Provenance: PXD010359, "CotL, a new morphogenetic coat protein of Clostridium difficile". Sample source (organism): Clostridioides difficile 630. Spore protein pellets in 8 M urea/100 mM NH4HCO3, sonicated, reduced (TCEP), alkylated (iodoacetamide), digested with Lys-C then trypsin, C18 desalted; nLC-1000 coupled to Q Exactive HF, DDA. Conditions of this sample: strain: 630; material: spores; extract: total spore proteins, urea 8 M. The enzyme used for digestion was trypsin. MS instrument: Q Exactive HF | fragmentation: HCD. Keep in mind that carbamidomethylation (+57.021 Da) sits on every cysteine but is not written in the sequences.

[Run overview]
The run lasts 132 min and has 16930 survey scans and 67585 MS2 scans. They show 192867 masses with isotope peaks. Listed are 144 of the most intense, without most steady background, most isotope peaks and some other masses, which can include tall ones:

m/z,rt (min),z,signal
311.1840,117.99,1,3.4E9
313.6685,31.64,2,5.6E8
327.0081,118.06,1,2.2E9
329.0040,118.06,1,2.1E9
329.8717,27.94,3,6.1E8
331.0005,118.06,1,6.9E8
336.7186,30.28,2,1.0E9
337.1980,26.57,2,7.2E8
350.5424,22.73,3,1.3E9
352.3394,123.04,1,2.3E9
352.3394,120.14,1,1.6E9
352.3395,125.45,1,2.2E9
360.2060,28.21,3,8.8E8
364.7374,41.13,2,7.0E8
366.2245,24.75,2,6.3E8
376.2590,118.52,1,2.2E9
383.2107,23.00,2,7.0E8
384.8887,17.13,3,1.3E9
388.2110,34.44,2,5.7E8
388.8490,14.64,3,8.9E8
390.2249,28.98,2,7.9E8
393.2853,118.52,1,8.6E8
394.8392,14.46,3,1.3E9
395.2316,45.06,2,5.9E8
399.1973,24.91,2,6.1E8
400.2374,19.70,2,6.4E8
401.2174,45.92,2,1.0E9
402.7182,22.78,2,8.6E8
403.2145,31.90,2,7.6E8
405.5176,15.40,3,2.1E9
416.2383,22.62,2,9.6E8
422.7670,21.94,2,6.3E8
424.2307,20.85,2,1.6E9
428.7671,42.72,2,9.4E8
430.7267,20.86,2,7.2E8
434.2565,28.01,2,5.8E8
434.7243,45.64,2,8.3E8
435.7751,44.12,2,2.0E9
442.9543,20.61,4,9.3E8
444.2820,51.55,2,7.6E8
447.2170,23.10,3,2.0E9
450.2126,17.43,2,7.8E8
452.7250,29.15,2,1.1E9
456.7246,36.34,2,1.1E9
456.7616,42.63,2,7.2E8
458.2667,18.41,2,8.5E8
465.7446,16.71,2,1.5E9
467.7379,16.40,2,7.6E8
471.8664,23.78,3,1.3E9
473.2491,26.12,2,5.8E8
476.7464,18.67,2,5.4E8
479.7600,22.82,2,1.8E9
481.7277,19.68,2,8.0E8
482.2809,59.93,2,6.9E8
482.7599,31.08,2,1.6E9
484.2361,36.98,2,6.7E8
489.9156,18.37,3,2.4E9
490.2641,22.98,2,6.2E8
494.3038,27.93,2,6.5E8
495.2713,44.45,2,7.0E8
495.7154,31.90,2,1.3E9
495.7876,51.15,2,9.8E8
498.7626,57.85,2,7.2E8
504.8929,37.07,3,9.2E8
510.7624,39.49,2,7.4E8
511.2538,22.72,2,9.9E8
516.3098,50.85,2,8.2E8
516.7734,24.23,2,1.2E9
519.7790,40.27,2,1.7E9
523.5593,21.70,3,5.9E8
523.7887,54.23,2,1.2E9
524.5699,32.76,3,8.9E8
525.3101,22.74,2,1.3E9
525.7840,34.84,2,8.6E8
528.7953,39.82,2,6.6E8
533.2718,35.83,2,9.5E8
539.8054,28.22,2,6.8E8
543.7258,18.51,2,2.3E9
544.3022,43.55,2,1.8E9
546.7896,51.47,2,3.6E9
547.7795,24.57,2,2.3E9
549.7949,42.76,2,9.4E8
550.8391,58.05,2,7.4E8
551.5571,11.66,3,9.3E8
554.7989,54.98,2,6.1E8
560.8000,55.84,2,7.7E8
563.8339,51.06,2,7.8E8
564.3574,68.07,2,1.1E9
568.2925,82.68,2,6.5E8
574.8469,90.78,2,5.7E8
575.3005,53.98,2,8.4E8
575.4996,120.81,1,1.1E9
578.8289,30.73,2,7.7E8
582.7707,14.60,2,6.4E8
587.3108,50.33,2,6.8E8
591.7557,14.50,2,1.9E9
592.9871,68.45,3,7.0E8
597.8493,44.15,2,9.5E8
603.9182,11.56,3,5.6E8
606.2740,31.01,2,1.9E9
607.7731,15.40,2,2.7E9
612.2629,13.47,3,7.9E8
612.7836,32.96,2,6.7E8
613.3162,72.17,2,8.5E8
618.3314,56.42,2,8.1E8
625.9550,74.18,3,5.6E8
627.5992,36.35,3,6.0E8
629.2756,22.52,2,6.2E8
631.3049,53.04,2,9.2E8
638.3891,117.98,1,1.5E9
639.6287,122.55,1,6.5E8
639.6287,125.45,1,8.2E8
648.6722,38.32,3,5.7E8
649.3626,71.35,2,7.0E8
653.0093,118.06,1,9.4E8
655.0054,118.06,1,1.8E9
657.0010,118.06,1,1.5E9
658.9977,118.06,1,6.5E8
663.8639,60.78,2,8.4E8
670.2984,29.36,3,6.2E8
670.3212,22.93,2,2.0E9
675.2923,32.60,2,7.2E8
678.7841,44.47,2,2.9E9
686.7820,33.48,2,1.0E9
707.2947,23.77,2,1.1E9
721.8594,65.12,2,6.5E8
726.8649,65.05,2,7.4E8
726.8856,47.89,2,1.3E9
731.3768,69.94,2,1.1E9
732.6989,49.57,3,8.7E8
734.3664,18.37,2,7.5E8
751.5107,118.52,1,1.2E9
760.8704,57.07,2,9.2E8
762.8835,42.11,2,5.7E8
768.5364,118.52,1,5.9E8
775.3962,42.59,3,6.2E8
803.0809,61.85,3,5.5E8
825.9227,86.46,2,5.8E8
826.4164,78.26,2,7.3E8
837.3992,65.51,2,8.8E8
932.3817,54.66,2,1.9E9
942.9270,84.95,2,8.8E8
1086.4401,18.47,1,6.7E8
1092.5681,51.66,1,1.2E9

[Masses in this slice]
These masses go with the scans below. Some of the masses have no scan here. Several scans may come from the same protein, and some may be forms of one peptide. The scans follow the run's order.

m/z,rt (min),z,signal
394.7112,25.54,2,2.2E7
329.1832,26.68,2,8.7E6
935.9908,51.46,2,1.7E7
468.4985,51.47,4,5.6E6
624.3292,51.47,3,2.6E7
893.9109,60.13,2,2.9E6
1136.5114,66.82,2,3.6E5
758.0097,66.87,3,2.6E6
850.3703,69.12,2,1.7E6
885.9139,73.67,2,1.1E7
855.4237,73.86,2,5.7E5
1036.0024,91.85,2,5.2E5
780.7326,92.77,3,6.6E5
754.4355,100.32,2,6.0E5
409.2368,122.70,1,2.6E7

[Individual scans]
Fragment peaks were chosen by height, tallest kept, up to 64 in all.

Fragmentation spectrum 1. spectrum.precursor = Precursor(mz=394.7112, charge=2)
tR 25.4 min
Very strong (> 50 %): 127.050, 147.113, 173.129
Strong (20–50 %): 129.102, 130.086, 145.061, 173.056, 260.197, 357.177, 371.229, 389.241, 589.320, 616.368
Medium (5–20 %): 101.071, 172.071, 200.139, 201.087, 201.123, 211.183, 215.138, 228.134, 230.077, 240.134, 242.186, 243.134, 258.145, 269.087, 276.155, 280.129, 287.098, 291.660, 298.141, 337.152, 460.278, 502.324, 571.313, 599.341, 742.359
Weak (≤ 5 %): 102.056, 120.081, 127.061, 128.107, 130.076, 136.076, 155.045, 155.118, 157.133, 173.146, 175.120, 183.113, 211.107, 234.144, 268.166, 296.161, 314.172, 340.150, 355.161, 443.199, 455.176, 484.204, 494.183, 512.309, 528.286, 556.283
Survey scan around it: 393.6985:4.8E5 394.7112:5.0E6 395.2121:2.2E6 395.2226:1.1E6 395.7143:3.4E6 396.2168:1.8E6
Top candidate: GDNIEIK
Match probability: 0.99
Protein: Phosphatase (CD630_25610, Q182P9)
Fragment assignments:
  147.113 y1
  260.197 y2
  129.102 y1-H2O
  130.086 y1-NH3
  371.229 y3-H2O
  173.056 b2
  145.061 a2
  616.368 y5
  389.241 y3
  357.177 int. NIE
  502.324 y4
  599.341 y5-NH3
  287.098 b3
  242.186 y2-H2O
  269.087 b3-H2O
  102.056 imm. E
  155.045 b2-H2O

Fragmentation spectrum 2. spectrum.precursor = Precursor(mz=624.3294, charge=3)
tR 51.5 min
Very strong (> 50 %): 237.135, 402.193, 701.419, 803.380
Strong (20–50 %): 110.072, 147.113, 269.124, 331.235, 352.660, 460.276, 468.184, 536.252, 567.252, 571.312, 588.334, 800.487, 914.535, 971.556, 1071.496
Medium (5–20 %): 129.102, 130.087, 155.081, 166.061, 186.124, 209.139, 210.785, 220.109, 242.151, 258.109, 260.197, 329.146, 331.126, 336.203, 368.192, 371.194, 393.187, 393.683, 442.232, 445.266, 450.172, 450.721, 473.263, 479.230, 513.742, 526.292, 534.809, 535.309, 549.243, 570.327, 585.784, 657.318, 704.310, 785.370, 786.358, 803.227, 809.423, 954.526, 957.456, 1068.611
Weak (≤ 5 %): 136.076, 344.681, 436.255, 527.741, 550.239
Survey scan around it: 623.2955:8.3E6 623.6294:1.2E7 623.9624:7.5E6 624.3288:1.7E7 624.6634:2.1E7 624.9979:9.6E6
Top candidate: VHVHTNDPGNVLQEALK
Match probability: 0.99
Protein: Phosphatase (CD630_25610, Q182P9)
Fragment assignments:
  701.419 y6
  803.380 b7
  237.135 b2
  402.193 b7²⁺
  588.334 y5
  269.124 int. PGN
  536.252 b10²⁺
  468.184 int. HTND
  147.113 y1
  110.072 imm. H
  800.487 y7
  1071.496 b10
  331.235 y3
  571.312 y5-NH3
  971.556 y9
  914.535 y8
  460.276 y4
  479.230 b9²⁺
  1068.611 y10
  129.102 y1-H2O
  130.087 y1-NH3
  336.203 b3
  260.197 y2
  957.456 b9
  473.263 b4
  785.370 b7-H2O
  442.232 int. LQEA
  329.146 int. QEA
  368.192 int. PGNV
  585.784 b11²⁺
  209.139 a2
  393.187 b7-H2O²⁺
  393.683 b7-NH3²⁺
  570.327 y5-H2O
  954.526 y9-NH3
  535.309 y10²⁺ 13C
  445.266 a4
  450.721 b8²⁺
  526.292 y10-NH3²⁺
  258.109 int. QE
  809.423 y15-NH3²⁺
  534.809 y10²⁺
  786.358 b7-NH3
  155.081 int. PG
  331.126 int. TND
  242.151 int. LQ
  371.194 int. LQE
  344.681 b6²⁺
  527.741 b10-NH3²⁺

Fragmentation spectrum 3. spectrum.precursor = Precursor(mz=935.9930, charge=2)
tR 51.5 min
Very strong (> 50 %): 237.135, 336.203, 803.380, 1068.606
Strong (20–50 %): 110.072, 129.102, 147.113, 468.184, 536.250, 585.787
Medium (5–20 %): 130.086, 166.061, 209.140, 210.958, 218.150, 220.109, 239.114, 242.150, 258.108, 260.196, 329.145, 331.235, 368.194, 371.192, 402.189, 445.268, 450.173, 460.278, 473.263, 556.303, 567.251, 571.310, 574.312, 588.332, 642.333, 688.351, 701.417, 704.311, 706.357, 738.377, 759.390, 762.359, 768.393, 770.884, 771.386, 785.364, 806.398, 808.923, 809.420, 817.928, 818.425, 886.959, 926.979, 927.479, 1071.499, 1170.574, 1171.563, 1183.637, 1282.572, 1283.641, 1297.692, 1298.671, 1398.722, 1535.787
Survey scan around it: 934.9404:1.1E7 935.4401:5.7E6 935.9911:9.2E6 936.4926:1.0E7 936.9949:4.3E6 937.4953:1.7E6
The same neutral mass as scan 2, in a different charge state and at about the same time. Shared peaks include scan 2's b11²⁺, y1, y2, y3, y4, y5, y6 and y10.
Top candidate: VHVHTNDPGNVLQEALK
Match probability: 0.99
Protein: Phosphatase (CD630_25610, Q182P9)
Fragment assignments:
  237.135 b2
  1068.606 y10
  336.203 b3
  803.380 b7
  585.787 b11²⁺
  468.184 int. HTND
  129.102 y1-H2O
  147.113 y1
  110.072 imm. H
  536.250 b10²⁺
  1398.722 y13
  1535.787 y14
  331.235 y3
  771.386 b14²⁺ 13C
  768.393 y14²⁺
  588.332 y5
  209.140 a2
  260.196 y2
  701.417 y6
  927.479 precursor-NH3²⁺
  473.263 b4
  809.420 y15-NH3²⁺
  1170.574 b11
  130.086 y1-NH3
  460.278 y4
  1283.641 b12
  1297.692 y12
  445.268 a4
  818.425 y15²⁺ 13C
  770.884 b14²⁺
  785.364 b7-H2O
  242.150 int. LQ
  329.145 int. QEA
  642.333 b12²⁺
  368.194 int. PGNV
  926.979 precursor-H2O²⁺
  571.310 y5-NH3
  759.390 y14-H2O²⁺
  1071.499 b10
  258.108 int. QE
  239.114 int. HT
  806.398 b15²⁺
  808.923 y15-H2O²⁺
  706.357 b13²⁺
  574.312 b5
  688.351 b6
  817.928 y15²⁺
  371.192 int. LQE
  556.303 b5-H2O
  762.359 b14-NH3²⁺
  1183.637 y11

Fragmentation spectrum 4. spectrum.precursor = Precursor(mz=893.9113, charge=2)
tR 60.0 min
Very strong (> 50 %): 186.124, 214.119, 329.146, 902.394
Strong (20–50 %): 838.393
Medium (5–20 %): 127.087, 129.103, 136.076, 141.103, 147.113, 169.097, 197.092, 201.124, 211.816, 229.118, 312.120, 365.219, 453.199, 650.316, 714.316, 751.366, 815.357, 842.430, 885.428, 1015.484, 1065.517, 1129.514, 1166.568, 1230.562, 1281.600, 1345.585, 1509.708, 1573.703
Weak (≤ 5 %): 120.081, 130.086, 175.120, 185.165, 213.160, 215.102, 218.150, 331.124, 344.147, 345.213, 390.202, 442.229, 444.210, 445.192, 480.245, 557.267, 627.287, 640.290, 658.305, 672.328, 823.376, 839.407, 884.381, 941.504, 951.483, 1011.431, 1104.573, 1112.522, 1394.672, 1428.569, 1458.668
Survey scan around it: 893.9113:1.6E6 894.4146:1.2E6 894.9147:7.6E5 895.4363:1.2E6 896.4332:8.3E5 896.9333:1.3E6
Top candidate: NVDLDTNISTSM(+15.99)DFAK
Match probability: 0.99
Protein: Phosphatase (CD630_25610, Q182P9)
Fragment assignments:
  186.124 a2
  902.394 y8
  214.119 b2
  329.146 b3
  838.393 y8-CH4SO
  1015.484 y9
  815.357 y7
  1345.585 y12
  1230.562 y11
  1129.514 y10
  1166.568 y11-CH4SO
  1281.600 y12-CH4SO
  1509.708 y14-CH4SO
  1573.703 y14
  714.316 y6
  229.118 int. DL
  1065.517 y10-CH4SO
  201.124 y2-NH3
  129.103 y1-H2O
  885.428 b8
  365.219 y3
  650.316 y6-CH4SO
  197.092 b2-NH3
  312.120 b3-NH3
  147.113 y1
  751.366 y7-CH4SO
  120.081 imm. F
  951.483 y9-CH4SO
  331.124 int. DTN
  344.147 int. DLD
  640.290 b6-H2O
  627.287 y5
  442.229 b4
  480.245 y4
  218.150 y2
  130.086 y1-NH3
  1458.668 y13
  215.102 int. VD
  884.381 y8-H2O
  1394.672 y13-CH4SO
  444.210 int. LDTN
  445.192 int. DLDT
  658.305 b6

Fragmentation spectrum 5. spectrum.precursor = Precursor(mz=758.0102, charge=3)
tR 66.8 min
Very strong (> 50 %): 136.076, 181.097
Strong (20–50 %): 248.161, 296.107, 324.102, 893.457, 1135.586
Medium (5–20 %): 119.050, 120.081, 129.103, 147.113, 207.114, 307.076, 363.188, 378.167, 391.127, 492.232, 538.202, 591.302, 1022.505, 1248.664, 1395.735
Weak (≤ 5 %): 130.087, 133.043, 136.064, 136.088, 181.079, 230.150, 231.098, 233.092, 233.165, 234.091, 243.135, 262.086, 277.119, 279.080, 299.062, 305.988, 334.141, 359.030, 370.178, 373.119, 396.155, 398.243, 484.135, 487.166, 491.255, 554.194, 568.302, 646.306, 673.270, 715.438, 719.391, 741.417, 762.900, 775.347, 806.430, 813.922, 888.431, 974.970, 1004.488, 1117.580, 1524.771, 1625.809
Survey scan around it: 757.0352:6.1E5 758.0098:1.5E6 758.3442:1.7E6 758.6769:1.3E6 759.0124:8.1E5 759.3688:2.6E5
Top candidate: YCYCTEFILESSKVEDTK
Match probability: 0.99
Protein: Phosphatase (CD630_25610, Q182P9)
Fragment assignments:
  136.076 imm. Y
  324.102 b2
  248.161 y2
  1135.586 y10
  296.107 a2
  893.457 y8
  1022.505 y9
  129.103 y1-H2O
  120.081 imm. F
  147.113 y1
  1248.664 y11
  591.302 y5
  391.127 int. CTE
  378.167 int. TEF
  492.232 y4
  363.188 y3
  1395.735 y12
  1004.488 y9-H2O
  806.430 y7
  974.970 y16²⁺
  1524.771 y13
  133.043 imm. C(cam)
  231.098 int. TE
  230.150 y2-H2O
  719.391 y6
  484.135 int. CYC
  762.900 y13²⁺
  130.087 y1-NH3
  262.086 int. CT
  554.194 int. YCTE
  487.166 b3
  243.135 int. LE
  568.302 y10²⁺
  373.119 int. CTE-H2O
  277.119 int. EF
  1117.580 y10-H2O
  234.091 int. CT-CO
  1625.809 y14

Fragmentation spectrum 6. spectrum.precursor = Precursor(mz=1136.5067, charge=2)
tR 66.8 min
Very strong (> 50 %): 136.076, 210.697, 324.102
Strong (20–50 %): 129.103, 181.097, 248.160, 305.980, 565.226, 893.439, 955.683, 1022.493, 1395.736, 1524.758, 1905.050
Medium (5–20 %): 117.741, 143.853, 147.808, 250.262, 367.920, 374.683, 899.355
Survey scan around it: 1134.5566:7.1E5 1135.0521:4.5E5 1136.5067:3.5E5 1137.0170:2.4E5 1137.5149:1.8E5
The same neutral mass as scan 5, in a different charge state and at about the same time. The peaks in common include that scan's b2, y2, y9, y12 and y13.
Top candidate: YCYCTEFILESSKVEDTK
Match probability: 0.90
Protein: Phosphatase (CD630_25610, Q182P9)
Fragment assignments:
  136.076 imm. Y
  324.102 b2
  1022.493 y9
  248.160 y2
  893.439 y15²⁺
  1524.758 y13
  1395.736 y12
  129.103 y1-H2O

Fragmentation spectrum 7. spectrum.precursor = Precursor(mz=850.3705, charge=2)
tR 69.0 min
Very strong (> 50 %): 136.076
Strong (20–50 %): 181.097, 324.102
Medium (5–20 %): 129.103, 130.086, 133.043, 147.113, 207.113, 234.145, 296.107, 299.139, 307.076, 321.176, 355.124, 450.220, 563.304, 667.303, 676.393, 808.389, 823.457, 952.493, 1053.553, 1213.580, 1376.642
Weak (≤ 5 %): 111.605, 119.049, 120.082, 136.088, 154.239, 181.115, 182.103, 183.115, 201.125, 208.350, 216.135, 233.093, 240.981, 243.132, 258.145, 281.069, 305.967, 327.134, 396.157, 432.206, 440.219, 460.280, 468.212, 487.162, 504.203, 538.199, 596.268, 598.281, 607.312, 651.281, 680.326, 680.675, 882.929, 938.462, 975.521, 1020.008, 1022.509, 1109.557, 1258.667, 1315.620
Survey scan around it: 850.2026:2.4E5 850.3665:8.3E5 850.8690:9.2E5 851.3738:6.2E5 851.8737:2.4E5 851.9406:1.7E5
Relative to scan 6, the neutral mass is about 572.27 Da lighter. The peaks in common include scan 6's b2. Shifted by that mass: that scan's y9 to 450.220 (y4 here), y12 to 823.457 (y7 here), y13 to 952.493 (y8 here).
Top candidate: YCYCTEFILESSK
Match probability: 0.99
Protein: Phosphatase (CD630_25610, Q182P9)
Fragment assignments:
  136.076 imm. Y
  324.102 b2
  129.103 y1-H2O
  1376.642 y11
  296.107 a2
  563.304 y5
  1213.580 y10
  1053.553 y9
  321.176 y3
  823.457 y7
  450.220 y4
  952.493 y8
  133.043 imm. C(cam)
  676.393 y6
  234.145 y2
  147.113 y1
  130.086 y1-NH3
  538.199 int. CTEF
  487.162 b3
  120.082 imm. F
  432.206 y4-H2O
  243.132 int. LE
  216.135 y2-H2O

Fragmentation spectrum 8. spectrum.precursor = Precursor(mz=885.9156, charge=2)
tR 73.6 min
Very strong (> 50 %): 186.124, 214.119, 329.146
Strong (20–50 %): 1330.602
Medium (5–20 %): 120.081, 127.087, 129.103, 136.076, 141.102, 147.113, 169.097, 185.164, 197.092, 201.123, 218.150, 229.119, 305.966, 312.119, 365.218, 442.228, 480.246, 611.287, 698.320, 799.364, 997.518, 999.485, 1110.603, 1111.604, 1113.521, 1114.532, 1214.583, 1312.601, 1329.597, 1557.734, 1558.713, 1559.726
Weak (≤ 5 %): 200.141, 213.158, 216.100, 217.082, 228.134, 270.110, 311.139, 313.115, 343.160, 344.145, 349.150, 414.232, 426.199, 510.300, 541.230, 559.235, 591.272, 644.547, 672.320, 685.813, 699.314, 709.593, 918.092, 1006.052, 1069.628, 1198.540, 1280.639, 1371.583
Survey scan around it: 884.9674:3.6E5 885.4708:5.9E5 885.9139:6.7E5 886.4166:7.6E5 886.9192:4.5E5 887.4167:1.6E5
Compared with scan 4, this peptide measures about 15.99 Da lighter. Shared peaks include scan 4's b2, b3, b4, y1, y2, y3 and y4. Shifted by that mass: that scan's y5 to 611.287, y6 to 698.320, y7 to 799.364, y9 to 999.485, y10 to 1113.521.
Top candidate: NVDLDTNISTSMDFAK
Match probability: 0.99
Protein: Phosphatase (CD630_25610, Q182P9)
Fragment assignments:
  186.124 a2
  329.146 b3
  214.119 b2
  1330.602 y12 13C
  999.485 y9
  129.103 y1-H2O
  365.218 y3
  201.123 y2-NH3
  1329.597 y12
  480.246 y4
  147.113 y1
  698.320 y6
  1214.583 y11
  799.364 y7
  442.228 b4
  218.150 y2
  120.081 imm. F
  197.092 b2-NH3
  229.119 int. DL
  1113.521 y10
  312.119 b3-NH3
  611.287 y5
  414.232 a4
  200.141 y2-H2O
  228.134 int. NI
  344.145 int. DLD
  216.100 int. TN
  217.082 int. DT
  311.139 b3-H2O

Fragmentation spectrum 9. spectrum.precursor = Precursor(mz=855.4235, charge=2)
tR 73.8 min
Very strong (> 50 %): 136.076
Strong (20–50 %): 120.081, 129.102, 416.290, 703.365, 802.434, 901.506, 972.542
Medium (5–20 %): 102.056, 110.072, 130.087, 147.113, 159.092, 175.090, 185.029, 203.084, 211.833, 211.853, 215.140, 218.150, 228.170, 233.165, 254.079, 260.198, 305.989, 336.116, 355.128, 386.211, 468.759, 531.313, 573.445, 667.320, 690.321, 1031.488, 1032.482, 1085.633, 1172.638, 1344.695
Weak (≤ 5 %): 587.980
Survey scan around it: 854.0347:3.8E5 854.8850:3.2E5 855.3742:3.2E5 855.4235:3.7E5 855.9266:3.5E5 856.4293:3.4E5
Top candidate: MAYGDSLAVVGDDGVIK
Match probability: 0.99
Protein: Phosphatase (CD630_25610, Q182P9)
Fragment assignments:
  136.076 imm. Y
  129.102 y1-H2O
  901.506 y9
  972.542 y10
  802.434 y8
  703.365 y7
  416.290 y4
  147.113 y1
  1344.695 y14
  203.084 b2
  531.313 y5
  130.087 y1-NH3
  175.090 a2
  260.198 y2
  1085.633 y11
  1172.638 y12

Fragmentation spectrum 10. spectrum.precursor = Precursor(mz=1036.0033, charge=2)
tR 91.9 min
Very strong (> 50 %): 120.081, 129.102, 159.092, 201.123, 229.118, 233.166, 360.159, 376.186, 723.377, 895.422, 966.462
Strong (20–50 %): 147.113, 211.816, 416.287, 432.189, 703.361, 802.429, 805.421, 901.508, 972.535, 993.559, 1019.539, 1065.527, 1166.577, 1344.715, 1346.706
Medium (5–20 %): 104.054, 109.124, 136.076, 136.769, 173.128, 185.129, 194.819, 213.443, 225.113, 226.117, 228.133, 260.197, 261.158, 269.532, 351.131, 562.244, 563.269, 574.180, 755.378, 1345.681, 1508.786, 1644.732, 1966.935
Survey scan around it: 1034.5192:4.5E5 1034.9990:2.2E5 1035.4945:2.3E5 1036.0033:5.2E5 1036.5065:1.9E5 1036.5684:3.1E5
Top candidate: DIMMAYGDSLAVVGDDGVIK via the M+2 peak
Match probability: 0.99
Protein: Phosphatase (CD630_25610, Q182P9)
Fragment assignments:
  360.159 b3
  229.118 b2
  201.123 a2
  129.102 y1-H2O
  802.429 y8
  147.113 y1
  972.535 y10
  416.287 y4
  703.361 y7
  901.508 y9
  1344.715 y14
  136.076 imm. Y
  562.244 b5
  260.197 y2
  104.054 imm. M

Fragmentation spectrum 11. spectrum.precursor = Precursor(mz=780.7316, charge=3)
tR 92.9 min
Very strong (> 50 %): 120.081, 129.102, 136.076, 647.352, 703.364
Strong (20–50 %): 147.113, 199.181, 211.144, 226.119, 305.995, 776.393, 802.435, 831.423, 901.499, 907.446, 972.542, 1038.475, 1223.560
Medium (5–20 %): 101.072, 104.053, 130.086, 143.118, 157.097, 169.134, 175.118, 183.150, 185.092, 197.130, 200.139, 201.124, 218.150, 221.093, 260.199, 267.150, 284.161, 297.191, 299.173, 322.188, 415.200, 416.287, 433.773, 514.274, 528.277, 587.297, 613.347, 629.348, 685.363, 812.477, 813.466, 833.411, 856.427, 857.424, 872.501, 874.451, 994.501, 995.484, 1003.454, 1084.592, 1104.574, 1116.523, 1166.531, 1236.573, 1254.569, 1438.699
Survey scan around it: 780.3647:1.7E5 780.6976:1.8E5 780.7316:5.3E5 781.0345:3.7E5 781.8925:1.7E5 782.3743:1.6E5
Top candidate: IRDIMMAYGDSLAVVGDDGVIK via the M+2 peak
Match probability: 0.99
Protein: Phosphatase (CD630_25610, Q182P9)
Fragment assignments:
  136.076 imm. Y
  129.102 y1-H2O
  703.364 y7
  802.435 y8
  901.499 y9
  831.423 b7
  147.113 y1
  972.542 y10
  416.287 y4
  104.053 imm. M
  130.086 y1-NH3
  629.348 b5
  1166.531 b10
  994.501 b8
  685.363 y7-H2O
  260.199 y2

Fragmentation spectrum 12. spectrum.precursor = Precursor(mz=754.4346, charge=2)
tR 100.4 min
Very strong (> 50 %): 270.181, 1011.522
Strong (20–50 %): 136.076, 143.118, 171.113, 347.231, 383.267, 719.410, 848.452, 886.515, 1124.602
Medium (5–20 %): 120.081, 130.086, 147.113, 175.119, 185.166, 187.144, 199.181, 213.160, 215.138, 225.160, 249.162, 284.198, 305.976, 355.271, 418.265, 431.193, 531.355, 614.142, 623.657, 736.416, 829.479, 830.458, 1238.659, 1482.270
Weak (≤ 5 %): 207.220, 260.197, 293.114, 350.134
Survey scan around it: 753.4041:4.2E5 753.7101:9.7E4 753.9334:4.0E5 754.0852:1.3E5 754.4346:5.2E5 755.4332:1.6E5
Top candidate: GLVLIYEGMLASIK via the M+1 peak
Match probability: 0.99
Protein: Phosphatase (CD630_25610, Q182P9)
Fragment assignments:
  270.181 b3
  1011.522 y9
  171.113 b2
  383.267 b4
  143.118 a2
  719.410 y7
  347.231 y3
  136.076 imm. Y
  1124.602 y10
  848.452 y8
  147.113 y1
  213.160 int. LV
  418.265 y4
  185.166 int. LV-CO
  130.086 y1-NH3
  830.458 y8-H2O
  355.271 a4
  431.193 int. EGML
  531.355 y5
  260.197 y2
  350.134 int. YEG
  293.114 int. YE

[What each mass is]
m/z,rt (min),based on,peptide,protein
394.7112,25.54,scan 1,GDNIEIK,Phosphatase (Q182P9)
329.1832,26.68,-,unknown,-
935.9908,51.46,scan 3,VHVHTNDPGNVLQEALK,Phosphatase (Q182P9)
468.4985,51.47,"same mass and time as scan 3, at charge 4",VHVHTNDPGNVLQEALK,Phosphatase (Q182P9)
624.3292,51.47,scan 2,VHVHTNDPGNVLQEALK,Phosphatase (Q182P9)
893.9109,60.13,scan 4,NVDLDTNISTSM(+15.99)DFAK,Phosphatase (Q182P9)
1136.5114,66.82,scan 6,YCYCTEFILESSKVEDTK,Phosphatase (Q182P9)
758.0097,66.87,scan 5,YCYCTEFILESSKVEDTK,Phosphatase (Q182P9)
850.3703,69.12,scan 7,YCYCTEFILESSK,Phosphatase (Q182P9)
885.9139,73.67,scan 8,NVDLDTNISTSMDFAK,Phosphatase (Q182P9)
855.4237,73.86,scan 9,MAYGDSLAVVGDDGVIK,Phosphatase (Q182P9)
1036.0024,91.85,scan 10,DIMMAYGDSLAVVGDDGVIK via the M+2 peak,Phosphatase (Q182P9)
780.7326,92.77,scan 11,IRDIMMAYGDSLAVVGDDGVIK via the M+2 peak,Phosphatase (Q182P9)
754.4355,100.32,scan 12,GLVLIYEGMLASIK via the M+1 peak,Phosphatase (Q182P9)
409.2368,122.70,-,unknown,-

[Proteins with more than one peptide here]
- Scans 1, 2, 3, 4, 5, 6, 7, 8, 9, 10, 11 and 12: 9 peptides of Phosphatase (CD630_25610, Q182P9). These scans cover residues 190-226 and 236-292 of its 547 residues.